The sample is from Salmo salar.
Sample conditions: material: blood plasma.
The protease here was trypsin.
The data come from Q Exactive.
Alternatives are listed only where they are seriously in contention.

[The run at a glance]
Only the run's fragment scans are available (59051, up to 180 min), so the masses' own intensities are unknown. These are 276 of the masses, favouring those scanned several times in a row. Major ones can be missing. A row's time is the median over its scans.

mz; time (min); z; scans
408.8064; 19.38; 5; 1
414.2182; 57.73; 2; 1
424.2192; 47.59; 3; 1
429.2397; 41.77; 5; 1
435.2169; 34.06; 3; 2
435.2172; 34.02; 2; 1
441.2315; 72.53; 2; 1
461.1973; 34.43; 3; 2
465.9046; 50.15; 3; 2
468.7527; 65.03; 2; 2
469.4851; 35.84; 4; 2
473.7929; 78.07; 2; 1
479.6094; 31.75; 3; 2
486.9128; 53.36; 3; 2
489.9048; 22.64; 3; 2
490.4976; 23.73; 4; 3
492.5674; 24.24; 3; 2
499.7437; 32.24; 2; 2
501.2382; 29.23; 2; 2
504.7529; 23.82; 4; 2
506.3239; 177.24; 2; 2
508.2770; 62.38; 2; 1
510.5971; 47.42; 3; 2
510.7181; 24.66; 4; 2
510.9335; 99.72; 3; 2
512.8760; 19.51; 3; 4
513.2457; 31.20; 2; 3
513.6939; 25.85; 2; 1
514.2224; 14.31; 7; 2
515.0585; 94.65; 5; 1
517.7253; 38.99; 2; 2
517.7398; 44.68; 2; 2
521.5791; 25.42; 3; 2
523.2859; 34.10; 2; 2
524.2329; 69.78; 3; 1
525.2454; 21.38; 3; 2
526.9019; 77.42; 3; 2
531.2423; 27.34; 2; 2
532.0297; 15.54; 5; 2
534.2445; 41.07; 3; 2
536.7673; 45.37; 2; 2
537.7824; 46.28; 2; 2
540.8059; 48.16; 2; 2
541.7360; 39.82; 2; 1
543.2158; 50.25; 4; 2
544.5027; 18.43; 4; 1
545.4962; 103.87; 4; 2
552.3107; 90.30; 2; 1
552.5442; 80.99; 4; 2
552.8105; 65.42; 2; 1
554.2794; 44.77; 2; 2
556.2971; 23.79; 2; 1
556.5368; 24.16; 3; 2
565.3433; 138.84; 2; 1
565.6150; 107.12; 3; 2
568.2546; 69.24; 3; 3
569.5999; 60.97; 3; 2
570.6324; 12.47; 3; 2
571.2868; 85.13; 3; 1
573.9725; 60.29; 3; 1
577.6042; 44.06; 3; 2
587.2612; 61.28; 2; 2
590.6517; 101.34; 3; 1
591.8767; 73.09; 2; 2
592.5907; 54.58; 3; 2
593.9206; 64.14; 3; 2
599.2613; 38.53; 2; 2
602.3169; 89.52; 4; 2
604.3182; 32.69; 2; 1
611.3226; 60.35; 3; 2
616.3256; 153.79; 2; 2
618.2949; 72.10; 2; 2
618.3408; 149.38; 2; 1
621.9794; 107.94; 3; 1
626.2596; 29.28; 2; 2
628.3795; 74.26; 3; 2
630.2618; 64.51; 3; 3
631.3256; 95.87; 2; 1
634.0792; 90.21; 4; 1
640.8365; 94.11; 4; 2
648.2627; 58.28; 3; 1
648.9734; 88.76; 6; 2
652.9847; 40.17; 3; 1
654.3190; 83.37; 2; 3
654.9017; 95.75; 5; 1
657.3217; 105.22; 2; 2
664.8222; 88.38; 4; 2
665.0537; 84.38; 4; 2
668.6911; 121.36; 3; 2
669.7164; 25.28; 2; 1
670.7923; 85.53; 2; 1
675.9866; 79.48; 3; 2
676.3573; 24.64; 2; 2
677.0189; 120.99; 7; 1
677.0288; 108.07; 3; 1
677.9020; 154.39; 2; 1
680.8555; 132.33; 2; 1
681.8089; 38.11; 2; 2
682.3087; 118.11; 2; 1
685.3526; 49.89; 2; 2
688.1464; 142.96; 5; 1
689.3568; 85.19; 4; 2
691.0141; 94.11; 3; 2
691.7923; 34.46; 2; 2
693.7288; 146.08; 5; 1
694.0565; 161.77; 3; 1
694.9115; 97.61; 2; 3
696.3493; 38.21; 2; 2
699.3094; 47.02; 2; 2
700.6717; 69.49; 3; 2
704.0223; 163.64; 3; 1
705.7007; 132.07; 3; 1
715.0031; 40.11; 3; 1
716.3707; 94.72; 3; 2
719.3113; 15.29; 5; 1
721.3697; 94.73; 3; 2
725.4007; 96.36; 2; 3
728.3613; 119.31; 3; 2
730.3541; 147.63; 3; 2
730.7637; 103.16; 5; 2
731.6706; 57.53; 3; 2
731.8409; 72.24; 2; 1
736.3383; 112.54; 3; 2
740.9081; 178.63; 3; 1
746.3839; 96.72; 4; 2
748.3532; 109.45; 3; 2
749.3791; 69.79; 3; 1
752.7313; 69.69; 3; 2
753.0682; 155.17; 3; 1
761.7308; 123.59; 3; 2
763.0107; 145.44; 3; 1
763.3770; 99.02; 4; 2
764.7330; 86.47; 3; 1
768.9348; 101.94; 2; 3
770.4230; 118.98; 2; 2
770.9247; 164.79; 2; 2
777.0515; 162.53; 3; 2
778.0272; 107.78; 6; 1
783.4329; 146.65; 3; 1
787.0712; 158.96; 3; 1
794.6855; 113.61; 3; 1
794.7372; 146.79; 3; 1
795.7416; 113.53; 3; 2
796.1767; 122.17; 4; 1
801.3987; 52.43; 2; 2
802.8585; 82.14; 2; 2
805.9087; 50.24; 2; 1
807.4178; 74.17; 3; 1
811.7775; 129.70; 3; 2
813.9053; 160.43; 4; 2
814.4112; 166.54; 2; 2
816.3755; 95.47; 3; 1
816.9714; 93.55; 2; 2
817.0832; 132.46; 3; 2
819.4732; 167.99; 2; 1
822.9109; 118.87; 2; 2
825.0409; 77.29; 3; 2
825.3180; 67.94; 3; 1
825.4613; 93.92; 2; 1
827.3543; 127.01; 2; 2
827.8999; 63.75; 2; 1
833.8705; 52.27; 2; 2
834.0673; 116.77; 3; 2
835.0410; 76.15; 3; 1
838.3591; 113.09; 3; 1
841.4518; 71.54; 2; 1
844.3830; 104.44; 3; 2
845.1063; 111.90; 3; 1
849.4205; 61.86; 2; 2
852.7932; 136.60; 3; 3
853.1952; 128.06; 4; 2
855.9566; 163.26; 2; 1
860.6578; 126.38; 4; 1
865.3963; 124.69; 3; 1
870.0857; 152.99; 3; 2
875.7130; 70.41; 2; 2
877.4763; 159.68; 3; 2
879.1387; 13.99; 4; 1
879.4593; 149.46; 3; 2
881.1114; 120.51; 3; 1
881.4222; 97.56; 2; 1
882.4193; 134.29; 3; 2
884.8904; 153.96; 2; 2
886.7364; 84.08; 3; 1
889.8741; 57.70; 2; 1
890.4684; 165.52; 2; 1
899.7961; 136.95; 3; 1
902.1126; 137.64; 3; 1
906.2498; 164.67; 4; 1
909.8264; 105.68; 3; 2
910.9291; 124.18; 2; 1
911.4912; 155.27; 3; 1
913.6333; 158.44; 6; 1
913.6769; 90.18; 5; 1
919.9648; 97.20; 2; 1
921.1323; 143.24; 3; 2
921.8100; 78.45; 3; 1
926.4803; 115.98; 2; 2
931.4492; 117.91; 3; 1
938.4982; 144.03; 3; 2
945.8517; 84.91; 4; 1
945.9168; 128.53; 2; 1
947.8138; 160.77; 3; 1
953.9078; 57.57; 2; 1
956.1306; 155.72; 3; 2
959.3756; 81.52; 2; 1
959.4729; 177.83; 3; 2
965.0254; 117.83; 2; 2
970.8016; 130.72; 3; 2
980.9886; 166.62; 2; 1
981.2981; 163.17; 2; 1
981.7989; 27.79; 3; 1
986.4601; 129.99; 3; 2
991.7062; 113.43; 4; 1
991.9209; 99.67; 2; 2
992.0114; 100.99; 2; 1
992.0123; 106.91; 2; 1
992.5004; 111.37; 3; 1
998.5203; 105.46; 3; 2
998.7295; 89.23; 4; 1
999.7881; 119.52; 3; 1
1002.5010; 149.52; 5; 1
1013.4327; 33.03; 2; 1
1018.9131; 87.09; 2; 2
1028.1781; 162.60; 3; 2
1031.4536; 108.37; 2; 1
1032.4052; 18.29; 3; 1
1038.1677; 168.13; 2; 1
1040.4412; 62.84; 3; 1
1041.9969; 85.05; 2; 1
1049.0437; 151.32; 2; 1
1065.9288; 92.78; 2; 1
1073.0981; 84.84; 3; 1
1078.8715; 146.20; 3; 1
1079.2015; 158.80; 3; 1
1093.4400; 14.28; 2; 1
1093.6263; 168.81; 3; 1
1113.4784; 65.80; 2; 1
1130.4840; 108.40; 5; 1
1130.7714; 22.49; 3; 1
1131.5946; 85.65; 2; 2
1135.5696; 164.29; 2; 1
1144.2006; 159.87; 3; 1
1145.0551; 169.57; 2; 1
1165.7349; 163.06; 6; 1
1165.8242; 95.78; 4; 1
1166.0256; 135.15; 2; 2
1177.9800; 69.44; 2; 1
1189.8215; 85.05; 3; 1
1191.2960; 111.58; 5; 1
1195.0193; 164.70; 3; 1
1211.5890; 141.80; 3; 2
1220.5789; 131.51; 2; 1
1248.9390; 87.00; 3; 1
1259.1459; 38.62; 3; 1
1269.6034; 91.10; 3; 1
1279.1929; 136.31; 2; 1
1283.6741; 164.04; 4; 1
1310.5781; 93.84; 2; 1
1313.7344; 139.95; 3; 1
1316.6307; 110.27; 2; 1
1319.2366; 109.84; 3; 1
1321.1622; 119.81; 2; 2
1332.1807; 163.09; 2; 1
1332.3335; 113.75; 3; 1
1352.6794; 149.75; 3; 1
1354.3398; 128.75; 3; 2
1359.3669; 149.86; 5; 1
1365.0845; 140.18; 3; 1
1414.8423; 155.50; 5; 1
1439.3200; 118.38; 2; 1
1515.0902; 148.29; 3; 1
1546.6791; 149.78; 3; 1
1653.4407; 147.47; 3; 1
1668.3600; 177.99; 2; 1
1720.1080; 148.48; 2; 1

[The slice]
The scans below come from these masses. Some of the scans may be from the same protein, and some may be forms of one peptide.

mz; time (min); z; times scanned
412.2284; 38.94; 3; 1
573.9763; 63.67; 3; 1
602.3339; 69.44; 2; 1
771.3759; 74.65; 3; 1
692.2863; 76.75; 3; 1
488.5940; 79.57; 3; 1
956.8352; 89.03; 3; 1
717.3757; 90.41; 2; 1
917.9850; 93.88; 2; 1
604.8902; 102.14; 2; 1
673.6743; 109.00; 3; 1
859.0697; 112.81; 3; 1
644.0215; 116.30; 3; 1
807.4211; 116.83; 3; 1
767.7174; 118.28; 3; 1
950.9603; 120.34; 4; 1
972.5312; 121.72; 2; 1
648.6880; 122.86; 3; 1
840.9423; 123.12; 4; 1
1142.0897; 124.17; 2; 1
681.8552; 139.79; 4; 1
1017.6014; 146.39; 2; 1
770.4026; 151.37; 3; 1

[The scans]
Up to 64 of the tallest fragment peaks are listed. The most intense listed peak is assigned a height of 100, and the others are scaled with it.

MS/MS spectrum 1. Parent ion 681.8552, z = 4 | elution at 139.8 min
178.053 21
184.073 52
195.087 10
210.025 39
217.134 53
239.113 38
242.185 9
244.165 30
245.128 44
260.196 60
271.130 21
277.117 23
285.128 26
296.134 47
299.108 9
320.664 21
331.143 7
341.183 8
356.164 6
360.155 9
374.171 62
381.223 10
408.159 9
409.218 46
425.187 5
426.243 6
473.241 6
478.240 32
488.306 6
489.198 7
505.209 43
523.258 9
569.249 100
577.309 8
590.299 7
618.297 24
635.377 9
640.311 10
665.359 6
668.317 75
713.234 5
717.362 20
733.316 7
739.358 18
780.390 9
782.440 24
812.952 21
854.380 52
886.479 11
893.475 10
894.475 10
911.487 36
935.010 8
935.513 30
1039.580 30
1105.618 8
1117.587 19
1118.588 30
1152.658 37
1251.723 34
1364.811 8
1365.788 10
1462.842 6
Peptide candidates: {"THGIC(cam)VADPFEM(ox)IVLKDFFIDLK": "90%"}
Peak identities: 239.113 = b2 | 242.185 = y2-H2O | 260.196 = y2 | 285.128 = b5(2+) | 296.134 = b3 | 331.143 = internal GIC(cam) | 360.155 = internal DPF | 374.171 = internal PFE | 381.223 = a4 | 409.218 = b4 | 488.306 = y4 | 489.198 = internal DPFE | 569.249 = b5 | 635.377 = y5 | 668.317 = b6 | 739.358 = b7 | 782.440 = y6 | 854.380 = b8

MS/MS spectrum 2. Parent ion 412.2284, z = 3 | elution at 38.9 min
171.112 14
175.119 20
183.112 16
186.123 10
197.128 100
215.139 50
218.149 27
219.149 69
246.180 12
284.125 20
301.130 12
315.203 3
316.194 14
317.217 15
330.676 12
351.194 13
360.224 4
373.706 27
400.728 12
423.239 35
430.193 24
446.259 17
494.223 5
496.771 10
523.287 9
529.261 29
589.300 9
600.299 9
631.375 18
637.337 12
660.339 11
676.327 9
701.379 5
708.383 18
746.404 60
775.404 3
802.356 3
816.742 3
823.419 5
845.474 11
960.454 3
Peptide candidates: {"EIFVDK(cam)EVAK": "75%"}
Peak identities: 215.139 = a2 | 218.149 = y2 | 316.194 = y5(2+) | 317.217 = y3 | 360.224 = internal IFV | 373.706 = y6(2+) | 423.239 = y7(2+) | 430.193 = internal DK(cam)E | 446.259 = y4 | 496.771 = y8(2+) | 529.261 = internal VDK(cam)E | 631.375 = y5 | 746.404 = y6 | 845.474 = y7

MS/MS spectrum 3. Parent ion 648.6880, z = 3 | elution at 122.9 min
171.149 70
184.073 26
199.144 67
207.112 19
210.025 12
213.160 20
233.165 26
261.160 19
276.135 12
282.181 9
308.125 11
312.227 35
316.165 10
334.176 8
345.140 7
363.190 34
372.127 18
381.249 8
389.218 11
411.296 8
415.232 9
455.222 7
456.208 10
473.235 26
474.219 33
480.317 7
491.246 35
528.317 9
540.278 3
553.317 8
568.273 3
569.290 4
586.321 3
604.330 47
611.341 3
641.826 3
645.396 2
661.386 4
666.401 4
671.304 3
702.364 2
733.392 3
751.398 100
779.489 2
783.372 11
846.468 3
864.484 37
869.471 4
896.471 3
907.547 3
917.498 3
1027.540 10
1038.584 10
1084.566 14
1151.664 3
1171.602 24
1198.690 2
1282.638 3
Peptide candidates: {"VVLVSFQSGYIFIQTDK": "99%"}
Peak identities: 171.149 = a2 | 199.144 = b2 | 213.160 = internal VL | 233.165 = internal IF-CO | 261.160 = internal IF | 276.135 = internal FQ | 308.125 = internal SGY | 312.227 = b3 | 316.165 = internal VSF-H2O | 334.176 = internal VSF | 345.140 = internal QTD | 363.190 = y3 | 389.218 = internal FIQ | 411.296 = b4 | 473.235 = y4-H2O | 474.219 = y4-NH3 | 480.317 = b5-H2O | 491.246 = y4 | 586.321 = y5-H2O | 604.330 = y5 | 641.826 = y11-NH3(2+) | 645.396 = b6 | 733.392 = y6-H2O | 751.398 = y6 | 846.468 = y7-H2O | 864.484 = y7 | 917.498 = b9 | 1027.540 = y8 | 1084.566 = y9 | 1171.602 = y10 | 1282.638 = y11-NH3

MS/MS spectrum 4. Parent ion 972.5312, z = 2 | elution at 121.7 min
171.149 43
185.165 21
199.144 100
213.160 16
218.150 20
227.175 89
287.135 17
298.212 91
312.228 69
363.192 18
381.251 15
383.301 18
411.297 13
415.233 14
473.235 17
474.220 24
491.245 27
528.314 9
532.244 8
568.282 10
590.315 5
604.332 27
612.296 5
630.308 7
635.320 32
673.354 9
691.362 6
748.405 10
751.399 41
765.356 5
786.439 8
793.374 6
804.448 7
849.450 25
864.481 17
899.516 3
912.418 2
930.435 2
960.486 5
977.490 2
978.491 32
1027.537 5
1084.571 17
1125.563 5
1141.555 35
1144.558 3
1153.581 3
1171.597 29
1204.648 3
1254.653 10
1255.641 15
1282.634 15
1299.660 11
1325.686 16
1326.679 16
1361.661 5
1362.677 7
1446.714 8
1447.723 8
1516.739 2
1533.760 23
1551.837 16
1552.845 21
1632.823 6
The same neutral mass as scan 3, at another charge. The peaks in common include that scan's y3, y4, y5, y6, y7, y8, y9 and y10.
Peptide candidates: {"VVLVSFQSGYIFIQTDK": "99%"}
Peak identities: 171.149 = a2 | 185.165 = internal VL-CO | 199.144 = b2 | 213.160 = internal VL | 312.228 = b3 | 363.192 = y3 | 383.301 = a4 | 411.297 = b4 | 473.235 = y4-H2O | 474.220 = y4-NH3 | 491.245 = y4 | 604.332 = y5 | 751.399 = y6 | 864.481 = y7 | 1027.537 = y8 | 1084.571 = y9 | 1153.581 = y10-H2O | 1171.597 = y10 | 1282.634 = y11-NH3 | 1299.660 = y11 | 1446.714 = y12 | 1447.723 = y12 iso1 | 1516.739 = y13-NH3 | 1533.760 = y13 | 1632.823 = y14

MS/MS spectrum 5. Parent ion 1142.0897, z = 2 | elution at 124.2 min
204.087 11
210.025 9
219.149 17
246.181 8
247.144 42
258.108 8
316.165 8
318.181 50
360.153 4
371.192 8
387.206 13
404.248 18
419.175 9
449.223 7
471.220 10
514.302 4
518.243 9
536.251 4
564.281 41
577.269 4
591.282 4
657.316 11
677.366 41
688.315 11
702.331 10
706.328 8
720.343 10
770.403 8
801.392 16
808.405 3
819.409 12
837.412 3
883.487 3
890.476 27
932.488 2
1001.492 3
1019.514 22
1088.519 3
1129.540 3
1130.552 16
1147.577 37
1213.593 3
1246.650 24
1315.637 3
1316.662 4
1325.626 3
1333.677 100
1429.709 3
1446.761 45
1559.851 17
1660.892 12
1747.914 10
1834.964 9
Peptide candidates: {"VFAMSSTLISVQENVLC(cam)SAVK": "99%"}
Peak identities: 219.149 = a2 | 246.181 = y2 | 247.144 = b2 | 258.108 = internal QE | 318.181 = b3 | 404.248 = y4 | 449.223 = b4 | 471.220 = internal VQEN | 518.243 = b5-H2O | 536.251 = b5 | 564.281 = y5 | 677.366 = y6 | 706.328 = b7-H2O | 819.409 = b8-H2O | 837.412 = b8 | 890.476 = y8 | 932.488 = b9-H2O | 1001.492 = y9-H2O | 1019.514 = y9 | 1130.552 = y10-NH3 | 1147.577 = y10 | 1246.650 = y11 | 1316.662 = y12-NH3 | 1333.677 = y12 | 1446.761 = y13 | 1559.851 = y14 | 1660.892 = y15 | 1747.914 = y16 | 1834.964 = y17

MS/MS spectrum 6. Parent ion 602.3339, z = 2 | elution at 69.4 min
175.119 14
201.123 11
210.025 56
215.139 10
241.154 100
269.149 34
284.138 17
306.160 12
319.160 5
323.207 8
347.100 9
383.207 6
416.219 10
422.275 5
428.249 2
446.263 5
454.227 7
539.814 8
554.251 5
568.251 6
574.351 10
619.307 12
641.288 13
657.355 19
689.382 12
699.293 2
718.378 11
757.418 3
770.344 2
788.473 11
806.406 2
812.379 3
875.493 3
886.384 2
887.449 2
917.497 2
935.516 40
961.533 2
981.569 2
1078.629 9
Peptide candidates: {"(+26)-EIFVDKEVAK": "85%"}
Peak identities: 201.123 = y2-NH3 | 241.154 = a2 | 269.149 = b2 | 416.219 = b3 | 428.249 = y4-H2O | 446.263 = y4 | 574.351 = y5 | 689.382 = y6 | 887.449 = b7 | 917.497 = y8-H2O | 935.516 = y8

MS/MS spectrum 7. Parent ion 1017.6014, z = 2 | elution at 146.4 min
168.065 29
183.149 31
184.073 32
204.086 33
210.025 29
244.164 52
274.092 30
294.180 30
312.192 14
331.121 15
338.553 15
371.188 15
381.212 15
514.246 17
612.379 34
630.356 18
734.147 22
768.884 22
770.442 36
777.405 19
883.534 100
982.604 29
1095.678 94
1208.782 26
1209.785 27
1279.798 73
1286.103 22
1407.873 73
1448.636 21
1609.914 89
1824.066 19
Peptide candidates: {"LPTLSDGAALLVLSAPNLLR": "99%"}
Peak identities: 183.149 = a2 | 294.180 = b3-H2O | 312.192 = b3 | 331.121 = internal SDGA | 514.246 = internal PTLSD | 612.379 = y5 | 770.442 = y7 | 883.534 = y8 | 982.604 = y9 | 1095.678 = y10 | 1208.782 = y11 | 1209.785 = y11 iso1 | 1279.798 = y12 | 1407.873 = y14 | 1609.914 = y16 | 1824.066 = y18

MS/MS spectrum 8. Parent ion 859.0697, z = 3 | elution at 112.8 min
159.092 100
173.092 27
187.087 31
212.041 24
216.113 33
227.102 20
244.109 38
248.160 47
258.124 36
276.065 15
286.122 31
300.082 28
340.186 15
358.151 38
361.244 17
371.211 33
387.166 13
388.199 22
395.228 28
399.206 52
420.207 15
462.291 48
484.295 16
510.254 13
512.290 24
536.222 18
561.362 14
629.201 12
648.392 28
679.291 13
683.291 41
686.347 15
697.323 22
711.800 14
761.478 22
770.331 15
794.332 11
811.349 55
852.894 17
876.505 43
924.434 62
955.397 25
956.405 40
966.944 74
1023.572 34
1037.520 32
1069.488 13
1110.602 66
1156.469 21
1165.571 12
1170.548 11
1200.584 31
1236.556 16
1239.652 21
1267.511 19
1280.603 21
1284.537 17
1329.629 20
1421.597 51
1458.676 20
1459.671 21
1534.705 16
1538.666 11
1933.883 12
Peptide candidates: {"YALPEERDSDC(cam)ESFDLSVTLTK": "90%"}
Peak identities: 248.160 = y2 | 340.186 = internal LPE | 361.244 = y3 | 462.291 = y4 | 512.290 = y9(2+) | 561.362 = y5 | 648.392 = y6 | 761.478 = y7 | 876.505 = y8 | 955.397 = b16-H2O(2+) | 1023.572 = y9 | 1110.602 = y10 | 1239.652 = y11

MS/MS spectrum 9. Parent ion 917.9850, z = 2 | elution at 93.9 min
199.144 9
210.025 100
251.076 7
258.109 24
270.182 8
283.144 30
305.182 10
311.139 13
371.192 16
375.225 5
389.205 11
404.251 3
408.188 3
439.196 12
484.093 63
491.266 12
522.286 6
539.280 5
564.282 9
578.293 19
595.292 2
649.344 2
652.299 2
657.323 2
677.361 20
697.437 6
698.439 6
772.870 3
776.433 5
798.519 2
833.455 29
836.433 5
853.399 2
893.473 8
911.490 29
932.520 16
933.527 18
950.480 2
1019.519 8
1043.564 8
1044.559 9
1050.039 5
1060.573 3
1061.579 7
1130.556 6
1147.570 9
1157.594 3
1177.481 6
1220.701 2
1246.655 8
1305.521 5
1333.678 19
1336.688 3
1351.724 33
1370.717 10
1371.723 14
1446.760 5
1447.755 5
Compared with scan 5, this peptide measures about 448.21 Da lighter. Recurring here: that scan's y4, y5, y6, y9, y10, y11, y12 and y13. Shifted by that mass: scan 5's b8 to 389.205 (b4 here).
Peptide candidates: {"SSTLISVQENVLC(cam)SAVK": "99%"}
Peak identities: 258.109 = b3-H2O | 371.192 = b4-H2O | 389.205 = b4 | 404.251 = y4 | 564.282 = y5 | 677.361 = y6 | 776.433 = y7 | 1019.519 = y9 | 1130.556 = y10-NH3 | 1147.570 = y10 | 1246.655 = y11 | 1333.678 = y12 | 1446.760 = y13 | 1447.755 = y13 iso1

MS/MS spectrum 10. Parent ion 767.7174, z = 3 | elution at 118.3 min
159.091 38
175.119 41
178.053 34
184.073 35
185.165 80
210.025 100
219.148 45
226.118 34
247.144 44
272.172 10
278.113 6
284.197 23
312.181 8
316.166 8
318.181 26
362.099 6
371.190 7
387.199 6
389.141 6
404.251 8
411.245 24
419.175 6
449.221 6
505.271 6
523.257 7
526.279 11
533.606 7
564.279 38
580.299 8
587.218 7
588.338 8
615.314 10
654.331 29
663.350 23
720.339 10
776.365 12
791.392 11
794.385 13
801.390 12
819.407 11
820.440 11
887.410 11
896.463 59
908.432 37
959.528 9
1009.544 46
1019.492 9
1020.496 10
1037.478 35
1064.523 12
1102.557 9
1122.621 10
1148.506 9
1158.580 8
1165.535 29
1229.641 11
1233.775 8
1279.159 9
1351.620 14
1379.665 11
Peptide candidates: {"VFAMSSTLISVQENMVC(cam)SAVK": "99%"}
Peak identities: 219.148 = a2 | 247.144 = b2 | 318.181 = b3 | 404.251 = y4 | 449.221 = b4 | 564.279 = y5 | 663.350 = y6 | 794.385 = y7 | 819.407 = b8-H2O | 908.432 = y8 | 1019.492 = y19-NH3(2+) | 1037.478 = y9 | 1148.506 = y10-NH3 | 1165.535 = y10 | 1351.620 = y12

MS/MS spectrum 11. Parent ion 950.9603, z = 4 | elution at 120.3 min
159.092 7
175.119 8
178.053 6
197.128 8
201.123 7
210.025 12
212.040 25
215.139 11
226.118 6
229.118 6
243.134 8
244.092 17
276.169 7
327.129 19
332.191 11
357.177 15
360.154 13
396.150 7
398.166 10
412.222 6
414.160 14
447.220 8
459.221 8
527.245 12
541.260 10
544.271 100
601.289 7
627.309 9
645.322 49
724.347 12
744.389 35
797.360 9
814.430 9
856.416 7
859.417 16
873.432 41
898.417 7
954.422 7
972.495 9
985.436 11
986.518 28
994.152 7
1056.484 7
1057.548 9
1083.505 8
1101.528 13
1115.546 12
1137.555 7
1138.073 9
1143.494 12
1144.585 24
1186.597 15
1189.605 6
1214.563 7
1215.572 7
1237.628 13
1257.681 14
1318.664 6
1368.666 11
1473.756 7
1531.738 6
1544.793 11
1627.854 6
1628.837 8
Peptide candidates: {"YFKPGMPFDVSVYITNP(ox)DNSPASGVEIDVTPDNAK": "45%", "YFKPGMPFDVSVYITNPDNSP(ox)ASGVEIDVTPDNAK": "45%"}
Peak identities (best match): 197.128 = internal IT-H2O | 201.123 = y2-NH3 | 215.139 = internal IT | 229.118 = internal VE | 243.134 = internal EI | 276.169 = internal FK | 327.129 = internal PDN | 332.191 = y3 | 360.154 = internal PFD | 398.166 = internal PDNA | 412.222 = internal PASGV | 414.160 = internal DNSP | 447.220 = y4 | 459.221 = internal PFDV | 527.245 = y5-NH3 | 541.260 = internal PASGVE | 544.271 = y5 | 627.309 = y6-H2O | 645.322 = y6 | 724.347 = b6 | 744.389 = y7 | 859.417 = y8 | 873.432 = b15(2+) | 972.495 = y9 | 1083.505 = b9 | 1101.528 = y10 | 1368.666 = b12 | 1531.738 = b13

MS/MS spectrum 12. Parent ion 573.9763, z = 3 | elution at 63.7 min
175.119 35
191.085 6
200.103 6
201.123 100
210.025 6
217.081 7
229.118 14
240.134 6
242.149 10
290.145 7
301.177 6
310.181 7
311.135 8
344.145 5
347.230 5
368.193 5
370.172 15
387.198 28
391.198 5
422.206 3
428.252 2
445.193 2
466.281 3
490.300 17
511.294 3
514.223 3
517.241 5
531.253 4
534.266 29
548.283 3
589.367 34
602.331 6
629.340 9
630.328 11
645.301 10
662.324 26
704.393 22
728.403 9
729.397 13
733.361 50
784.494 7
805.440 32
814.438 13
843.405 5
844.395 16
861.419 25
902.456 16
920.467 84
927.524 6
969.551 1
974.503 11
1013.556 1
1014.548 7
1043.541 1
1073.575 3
Peptide candidates: {"QKQYVVLQAQFPDR": "99%"}
Peak identities: 175.119 = y1 | 200.103 = internal QA | 240.134 = b2-NH3 | 242.149 = internal LQ | 290.145 = y2 | 368.193 = b3-NH3 | 370.172 = y3-NH3 | 387.198 = y3 | 391.198 = internal QYV | 422.206 = y7-H2O(2+) | 517.241 = y4-NH3 | 531.253 = b4-NH3 | 534.266 = y4 | 548.283 = b4 | 629.340 = b5-H2O | 630.328 = b5-NH3 | 645.301 = y5-NH3 | 662.324 = y5 | 728.403 = b6-H2O | 729.397 = b6-NH3 | 733.361 = y6 | 843.405 = y7-H2O | 844.395 = y7-NH3 | 861.419 = y7 | 969.551 = b8-H2O | 974.503 = y8 | 1073.575 = y9

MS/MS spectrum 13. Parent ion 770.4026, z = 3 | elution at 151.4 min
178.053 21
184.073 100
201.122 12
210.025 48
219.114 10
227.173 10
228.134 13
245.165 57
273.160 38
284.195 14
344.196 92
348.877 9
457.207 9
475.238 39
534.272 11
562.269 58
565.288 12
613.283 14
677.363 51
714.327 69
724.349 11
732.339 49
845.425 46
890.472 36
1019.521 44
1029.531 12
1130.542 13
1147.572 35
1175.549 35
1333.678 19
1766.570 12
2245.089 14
Peptide candidates: {"(+26)-VFAMSSTLISVQENVLC(cam)SAVK": "40%"}
Peak identities: 201.122 = internal IS | 219.114 = internal FA | 227.173 = internal LI | 228.134 = internal VQ | 245.165 = a2 | 273.160 = b2 | 344.196 = b3 | 475.238 = b4 | 534.272 = a5 | 562.269 = b5 | 565.288 = y10-H2O(2+) | 677.363 = y6 | 732.339 = b7-H2O | 845.425 = b8-H2O | 890.472 = y8 | 1019.521 = y9 | 1130.542 = y10-NH3 | 1147.572 = y10 | 1333.678 = y12

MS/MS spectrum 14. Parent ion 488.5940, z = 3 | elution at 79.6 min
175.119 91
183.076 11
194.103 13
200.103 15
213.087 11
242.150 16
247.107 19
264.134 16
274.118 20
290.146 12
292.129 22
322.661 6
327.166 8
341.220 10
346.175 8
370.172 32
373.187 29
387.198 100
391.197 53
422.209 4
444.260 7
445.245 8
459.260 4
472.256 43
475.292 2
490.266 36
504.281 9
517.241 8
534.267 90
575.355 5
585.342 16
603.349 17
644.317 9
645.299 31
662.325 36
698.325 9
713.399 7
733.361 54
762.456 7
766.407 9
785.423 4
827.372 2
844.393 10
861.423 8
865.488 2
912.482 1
Compared with scan 12, the neutral mass is about 256.15 Da lighter. The peaks in common include that scan's y1, y2, y3, y4, y5, y6 and y7. Shifted by that mass: that scan's b4 to 292.129 (b2 here).
Peptide candidates: {"QYVVLQAQFPDR": "99%"}
Peak identities: 175.119 = y1 | 194.103 = y3(2+) | 200.103 = internal QA | 213.087 = internal PD | 242.150 = internal LQ | 264.134 = a2 | 274.118 = b2-H2O | 290.146 = y2 | 292.129 = b2 | 322.661 = y5-H2O(2+) | 341.220 = internal VLQ | 370.172 = y3-NH3 | 373.187 = b3-H2O | 387.198 = y3 | 391.197 = b3 | 422.209 = y7-H2O(2+) | 472.256 = b4-H2O | 475.292 = internal YVVL | 490.266 = b4 | 517.241 = y4-NH3 | 534.267 = y4 | 575.355 = a5 | 585.342 = b5-H2O | 603.349 = b5 | 644.317 = y5-H2O | 645.299 = y5-NH3 | 662.325 = y5 | 713.399 = b6-H2O | 733.361 = y6 | 785.423 = b7-NH3 | 844.393 = y7-NH3 | 861.423 = y7

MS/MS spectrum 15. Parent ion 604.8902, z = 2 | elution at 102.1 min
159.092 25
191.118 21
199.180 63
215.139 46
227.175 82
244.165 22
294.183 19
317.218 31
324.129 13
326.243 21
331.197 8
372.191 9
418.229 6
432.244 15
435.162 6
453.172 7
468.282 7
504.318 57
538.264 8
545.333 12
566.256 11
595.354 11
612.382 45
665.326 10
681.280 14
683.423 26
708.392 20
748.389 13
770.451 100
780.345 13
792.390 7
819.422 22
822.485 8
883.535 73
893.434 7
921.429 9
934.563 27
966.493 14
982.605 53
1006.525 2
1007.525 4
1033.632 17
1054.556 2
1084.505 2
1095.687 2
Compared with scan 7, the neutral mass is about 825.42 Da lighter. The peaks in common include scan 7's y5, y7, y8, y9 and y10.
Peptide candidates: {"LLVLSAPNLLR": "99%"}
Peak identities: 199.180 = a2 | 227.175 = b2 | 326.243 = b3 | 595.354 = y5-NH3 | 612.382 = y5 | 683.423 = y6 | 770.451 = y7 | 883.535 = y8 | 982.605 = y9 | 1095.687 = y10

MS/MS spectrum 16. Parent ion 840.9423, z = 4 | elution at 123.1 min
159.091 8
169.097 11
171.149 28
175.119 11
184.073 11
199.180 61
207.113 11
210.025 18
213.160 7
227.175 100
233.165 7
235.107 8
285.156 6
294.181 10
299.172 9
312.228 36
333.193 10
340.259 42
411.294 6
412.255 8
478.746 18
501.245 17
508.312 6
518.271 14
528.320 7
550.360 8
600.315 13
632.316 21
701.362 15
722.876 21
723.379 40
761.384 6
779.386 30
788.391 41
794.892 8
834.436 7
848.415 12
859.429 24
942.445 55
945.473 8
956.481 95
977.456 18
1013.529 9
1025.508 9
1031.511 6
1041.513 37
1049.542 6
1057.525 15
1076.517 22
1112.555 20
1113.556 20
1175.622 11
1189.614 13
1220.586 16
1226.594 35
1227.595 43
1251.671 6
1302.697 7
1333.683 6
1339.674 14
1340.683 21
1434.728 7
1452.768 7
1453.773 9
Peptide candidates: {"VVLVSFQSGYIFIQTDKTIYTPASTVYYR via the M+1 peak": "60%", "VVLVSFQ(deam)SGYIFIQTDKTIYTPASTVYYR": "15%", "VVLVSFQSGYIFIQ(deam)TDKTIYTPASTVYYR": "10%"}
Peak identities (best match): 171.149 = a2 | 175.119 = y1 | 312.228 = b3 | 411.294 = b4 | 478.746 = y8(2+) | 501.245 = y3 | 600.315 = y4 | 701.362 = y5 | 788.391 = y6 | 859.429 = y7 | 945.473 = y16-NH3(2+) | 956.481 = y8 | 1057.525 = y9 | 1220.586 = y10 | 1333.683 = y11 | 1434.728 = y12

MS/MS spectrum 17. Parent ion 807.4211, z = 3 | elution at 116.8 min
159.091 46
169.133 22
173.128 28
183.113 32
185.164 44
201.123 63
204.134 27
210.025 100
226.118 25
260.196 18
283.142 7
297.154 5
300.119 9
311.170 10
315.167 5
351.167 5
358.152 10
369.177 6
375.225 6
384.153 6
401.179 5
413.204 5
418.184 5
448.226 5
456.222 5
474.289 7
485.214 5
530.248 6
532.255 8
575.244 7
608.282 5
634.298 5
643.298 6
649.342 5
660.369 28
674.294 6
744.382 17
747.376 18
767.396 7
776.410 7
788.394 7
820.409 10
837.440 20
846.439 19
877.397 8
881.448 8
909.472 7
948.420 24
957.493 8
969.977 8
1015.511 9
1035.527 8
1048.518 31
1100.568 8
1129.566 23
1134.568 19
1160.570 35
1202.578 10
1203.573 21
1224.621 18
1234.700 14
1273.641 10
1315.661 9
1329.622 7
Peptide candidates: {"IVAYYHVGAADLVSDSVWVDIK": "90%"}
Peak identities: 159.091 = imm W | 185.164 = a2 | 260.196 = y2 | 375.225 = y3 | 401.179 = internal WVD | 474.289 = y4 | 660.369 = y5 | 747.376 = b6 | 837.440 = y16(2+) | 846.439 = b7 | 1048.518 = y9 | 1129.566 = y10-H2O | 1160.570 = b11 | 1273.641 = b12

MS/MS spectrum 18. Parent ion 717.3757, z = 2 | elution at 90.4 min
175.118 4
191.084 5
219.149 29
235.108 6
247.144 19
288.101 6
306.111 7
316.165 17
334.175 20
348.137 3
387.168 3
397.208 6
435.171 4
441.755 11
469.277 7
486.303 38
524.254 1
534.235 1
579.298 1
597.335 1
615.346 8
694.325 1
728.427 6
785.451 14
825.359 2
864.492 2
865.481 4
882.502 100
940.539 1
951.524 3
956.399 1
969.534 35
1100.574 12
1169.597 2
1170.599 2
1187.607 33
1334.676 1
Peptide candidates: {"VFSMSPGLEPLTR": "99%"}
Peak identities: 175.118 = y1 | 219.149 = a2 | 235.108 = internal FS | 247.144 = b2 | 288.101 = internal SMS-H2O | 306.111 = internal SMS | 316.165 = b3-H2O | 334.175 = b3 | 397.208 = internal PGLE | 441.755 = y8(2+) | 469.277 = y4-NH3 | 486.303 = y4 | 534.235 = b5-H2O | 597.335 = y5-H2O | 615.346 = y5 | 728.427 = y6 | 785.451 = y7 | 864.492 = y8-H2O | 865.481 = y8-NH3 | 882.502 = y8 | 951.524 = y9-H2O | 969.534 = y9 | 1100.574 = y10 | 1169.597 = y11-H2O | 1170.599 = y11-H2O iso1 | 1187.607 = y11 | 1334.676 = y12
Likely co-fragmented peptide: FENSMMDMGFPK, charge 2, m/z 717.30; its peaks: 579.298 = y5 | 694.325 = y6 | 825.359 = y7 | 956.399 = y8

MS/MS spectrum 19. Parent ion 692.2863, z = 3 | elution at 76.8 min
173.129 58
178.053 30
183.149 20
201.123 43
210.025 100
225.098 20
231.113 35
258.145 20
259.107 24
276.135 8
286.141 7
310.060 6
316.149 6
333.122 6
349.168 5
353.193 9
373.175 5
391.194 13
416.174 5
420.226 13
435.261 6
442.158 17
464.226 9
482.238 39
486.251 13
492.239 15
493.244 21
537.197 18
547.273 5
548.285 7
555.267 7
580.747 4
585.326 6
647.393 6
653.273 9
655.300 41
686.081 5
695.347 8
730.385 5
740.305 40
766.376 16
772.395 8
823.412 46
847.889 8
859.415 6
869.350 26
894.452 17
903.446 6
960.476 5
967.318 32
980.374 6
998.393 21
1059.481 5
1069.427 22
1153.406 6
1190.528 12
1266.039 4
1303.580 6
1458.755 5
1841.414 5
Peptide candidates: {"LSLGDVC(cam)TC(cam)AEESC(cam)SMQK": "90%"}
Peak identities: 173.129 = a2 | 201.123 = b2 | 258.145 = y2-NH3 | 286.141 = internal LGD | 333.122 = internal TC(cam)A | 486.251 = b5 | 493.244 = y4 | 585.326 = b6 | 653.273 = y5 | 740.305 = y6 | 869.350 = y7 | 980.374 = y8-H2O | 998.393 = y8 | 1069.427 = y9

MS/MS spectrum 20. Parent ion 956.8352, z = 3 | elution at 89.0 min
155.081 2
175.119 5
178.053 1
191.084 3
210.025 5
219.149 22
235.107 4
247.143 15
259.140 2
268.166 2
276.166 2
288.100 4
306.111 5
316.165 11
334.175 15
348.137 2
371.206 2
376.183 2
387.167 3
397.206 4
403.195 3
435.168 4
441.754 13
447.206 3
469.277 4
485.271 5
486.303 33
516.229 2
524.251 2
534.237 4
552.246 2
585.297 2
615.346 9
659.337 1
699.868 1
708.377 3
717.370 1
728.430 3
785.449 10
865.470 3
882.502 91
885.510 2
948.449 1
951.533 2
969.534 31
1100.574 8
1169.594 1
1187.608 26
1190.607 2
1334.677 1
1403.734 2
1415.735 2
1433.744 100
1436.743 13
Peptide candidates: {"TIYTP(ox)ASTVYYRVFSMSPGLEPLTR via the M+3 peak": "90%"}
Peak identities: 155.081 = internal PG | 175.119 = y1 | 219.149 = internal VF-CO | 235.107 = internal FS | 247.143 = internal VF | 259.140 = y2-NH3 | 268.166 = internal PGL | 276.166 = y2 | 288.100 = internal SMS-H2O | 306.111 = internal SMS | 316.165 = internal VFS-H2O | 334.175 = internal VFS | 397.206 = internal PGLE | 441.754 = y8(2+) | 469.277 = y4-NH3 | 485.271 = y9(2+) | 486.303 = y4 | 585.297 = y11-H2O(2+) | 615.346 = y5 | 708.377 = y13-H2O(2+) | 717.370 = y13(2+) | 728.430 = y6 | 785.449 = y7 | 865.470 = y8-NH3 | 882.502 = y8 | 951.533 = y9-H2O | 969.534 = y9 | 1100.574 = y10 | 1169.594 = y11-H2O | 1187.608 = y11 | 1334.677 = y12 | 1415.735 = y13-H2O | 1433.744 = y13

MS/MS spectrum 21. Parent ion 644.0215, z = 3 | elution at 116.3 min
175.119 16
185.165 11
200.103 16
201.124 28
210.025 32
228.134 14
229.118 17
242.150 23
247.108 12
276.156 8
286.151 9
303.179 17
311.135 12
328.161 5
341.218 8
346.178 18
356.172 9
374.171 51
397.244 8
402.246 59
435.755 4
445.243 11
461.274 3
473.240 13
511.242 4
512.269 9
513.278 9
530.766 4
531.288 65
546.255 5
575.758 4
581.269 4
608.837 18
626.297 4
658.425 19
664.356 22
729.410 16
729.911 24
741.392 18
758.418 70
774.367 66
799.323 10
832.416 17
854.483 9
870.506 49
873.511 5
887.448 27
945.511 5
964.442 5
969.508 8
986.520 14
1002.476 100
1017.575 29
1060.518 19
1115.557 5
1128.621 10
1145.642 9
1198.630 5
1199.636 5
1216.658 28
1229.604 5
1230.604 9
Peptide candidates: {"(pyro)-QYVVLQAQFPDRLLEK": "99%"}
Peak identities: 247.108 = a2 | 276.156 = y2 | 328.161 = internal QAQ | 341.218 = internal VLQ | 346.178 = a3 | 374.171 = b3 | 435.755 = y7(2+) | 445.243 = a4 | 473.240 = b4 | 608.837 = y10(2+) | 658.425 = y5 | 664.356 = y11-NH3(2+) | 729.410 = y12(2+) | 729.911 = y12(2+) iso1 | 870.506 = y7 | 1017.575 = y8 | 1145.642 = y9 | 1199.636 = y10-NH3 | 1216.658 = y10

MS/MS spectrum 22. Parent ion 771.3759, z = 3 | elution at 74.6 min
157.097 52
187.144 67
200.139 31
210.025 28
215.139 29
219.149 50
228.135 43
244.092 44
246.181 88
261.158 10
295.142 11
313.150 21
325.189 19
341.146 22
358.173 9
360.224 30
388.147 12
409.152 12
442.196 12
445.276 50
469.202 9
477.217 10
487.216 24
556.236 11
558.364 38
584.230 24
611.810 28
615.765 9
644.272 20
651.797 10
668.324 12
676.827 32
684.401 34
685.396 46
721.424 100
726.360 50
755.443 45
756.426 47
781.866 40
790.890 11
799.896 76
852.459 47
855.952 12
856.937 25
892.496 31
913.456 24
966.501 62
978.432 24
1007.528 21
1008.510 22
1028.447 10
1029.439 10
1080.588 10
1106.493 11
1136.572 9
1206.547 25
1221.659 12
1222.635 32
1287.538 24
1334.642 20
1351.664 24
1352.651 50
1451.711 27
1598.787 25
Peptide candidates: {"VGSNENIFVESQ(deam)DHAGGPLNVK": "80%"}
Peak identities: 157.097 = b2 | 246.181 = y2 | 325.189 = internal PLN | 341.146 = b4-NH3 | 358.173 = b4 | 360.224 = y3 | 388.147 = internal GSNE | 469.202 = b5-H2O | 487.216 = b5 | 584.230 = b6-NH3 | 676.827 = y13(2+) | 684.401 = y7 | 726.360 = y14(2+) | 755.443 = y8 | 790.890 = y15-H2O(2+) | 799.896 = y15(2+) | 892.496 = y9 | 913.456 = y17(2+) | 1007.528 = y10 | 1136.572 = y11 | 1334.642 = y13-H2O | 1352.651 = y13 | 1451.711 = y14 | 1598.787 = y15

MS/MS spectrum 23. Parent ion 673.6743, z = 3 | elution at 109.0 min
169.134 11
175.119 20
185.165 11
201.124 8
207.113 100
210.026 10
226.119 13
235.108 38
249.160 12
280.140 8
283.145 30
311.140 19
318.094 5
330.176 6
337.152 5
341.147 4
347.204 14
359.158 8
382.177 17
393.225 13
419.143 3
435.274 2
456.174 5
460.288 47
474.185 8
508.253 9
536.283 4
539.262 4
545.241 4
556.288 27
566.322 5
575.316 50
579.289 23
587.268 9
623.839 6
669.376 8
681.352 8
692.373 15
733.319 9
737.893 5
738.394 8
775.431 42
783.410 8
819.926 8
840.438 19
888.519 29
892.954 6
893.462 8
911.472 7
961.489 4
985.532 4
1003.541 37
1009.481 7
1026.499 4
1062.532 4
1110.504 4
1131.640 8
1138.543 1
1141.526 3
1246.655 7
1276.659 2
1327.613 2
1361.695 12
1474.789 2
Peptide candidates: {"SFFYIDDKDLTVDITAR": "99%"}
Peak identities: 175.119 = y1 | 201.124 = internal TV | 207.113 = a2 | 235.108 = b2 | 283.145 = internal FY-CO | 311.140 = internal FY | 330.176 = y3-NH3 | 347.204 = y3 | 359.158 = internal DDK | 382.177 = b3 | 460.288 = y4 | 474.185 = internal DDKD | 545.241 = b4 | 566.322 = y10(2+) | 575.316 = y5 | 623.839 = y11(2+) | 681.352 = y12(2+) | 737.893 = y13(2+) | 738.394 = y13(2+) iso1 | 775.431 = y7 | 888.519 = y8 | 892.954 = y15(2+) | 893.462 = y15(2+) iso1 | 985.532 = y9-H2O | 1003.541 = y9 | 1131.640 = y10 | 1327.613 = b11-H2O | 1361.695 = y12 | 1474.789 = y13

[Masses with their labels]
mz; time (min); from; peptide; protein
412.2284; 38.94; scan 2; EIFVDK(cam)EVAK (uncertain); Complement C3 (A0A1S3QRL5), if the peptide is right
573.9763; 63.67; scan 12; QKQYVVLQAQFPDR; Complement C3 (A0A1S3QRL5)
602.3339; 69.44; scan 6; (+26)-EIFVDKEVAK; Complement C3 (A0A1S3QRL5)
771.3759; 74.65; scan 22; VGSNENIFVESQ(deam)DHAGGPLNVK (uncertain); Complement C3 (A0A1S3QRL5), if the peptide is right
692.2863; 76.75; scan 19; LSLGDVC(cam)TC(cam)AEESC(cam)SMQK; a variant or close relative of Complement C3 (A0A1S3QRL5)
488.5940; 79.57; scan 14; QYVVLQAQFPDR; Complement C3 (A0A1S3QRL5)
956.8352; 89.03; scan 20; TIYTP(ox)ASTVYYRVFSMSPGLEPLTR via the M+3 peak; Complement C3 (A0A1S3QRL5)
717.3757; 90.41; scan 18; VFSMSPGLEPLTR; Complement C3 (A0A1S3QRL5)
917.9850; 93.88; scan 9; SSTLISVQENVLC(cam)SAVK; a variant or close relative of Complement C3 (A0A1S3QRL5)
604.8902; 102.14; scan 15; LLVLSAPNLLR; Complement C3 (A0A1S3QRL5)
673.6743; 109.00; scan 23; SFFYIDDKDLTVDITAR; a variant or close relative of Complement C3 (A0A1S3QRL5)
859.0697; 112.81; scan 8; YALPEERDSDC(cam)ESFDLSVTLTK; a variant or close relative of Complement C3 (A0A1S3QRL5)
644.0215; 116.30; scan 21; (pyro)-QYVVLQAQFPDRLLEK; Complement C3 (A0A1S3QRL5)
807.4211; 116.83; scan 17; IVAYYHVGAADLVSDSVWVDIK; a variant or close relative of Complement C3 (A0A1S3QRL5)
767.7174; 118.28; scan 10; VFAMSSTLISVQENMVC(cam)SAVK; a variant or close relative of Complement C3 (A0A1S3QRL5)
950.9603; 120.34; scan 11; YFKPGMPFDVSVYITNP(ox)DNSPASGVEIDVTPDNAK (site uncertain); a variant or close relative of Complement C3 (A0A1S3QRL5)
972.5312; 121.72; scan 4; VVLVSFQSGYIFIQTDK; Complement C3 (A0A1S3QRL5)
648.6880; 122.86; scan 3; VVLVSFQSGYIFIQTDK; Complement C3 (A0A1S3QRL5)
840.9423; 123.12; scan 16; VVLVSFQSGYIFIQTDKTIYTPASTVYYR via the M+1 peak (modification uncertain); Complement C3 (A0A1S3QRL5)
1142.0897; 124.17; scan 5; VFAMSSTLISVQENVLC(cam)SAVK; a variant or close relative of Complement C3 (A0A1S3QRL5)
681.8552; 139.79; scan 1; THGIC(cam)VADPFEM(ox)IVLKDFFIDLK; a variant or close relative of Complement C3 (A0A1S3QRL5)
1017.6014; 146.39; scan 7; LPTLSDGAALLVLSAPNLLR; Complement C3 (A0A1S3QRL5)
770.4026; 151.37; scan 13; (+26)-VFAMSSTLISVQENVLC(cam)SAVK (only a guess); a variant or close relative of Complement C3 (A0A1S3QRL5), if the peptide is right

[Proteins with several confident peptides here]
- Scans 1, 3, 4, 5, 6, 7, 8, 9, 10, 11, 12, 14, 15, 16, 17, 18, 19, 20, 21 and 23: 19 peptides of Complement C3 (LOC106595495, A0A1S3QRL5) or of its close relatives. Scans 2, 13 and 22 may belong here too.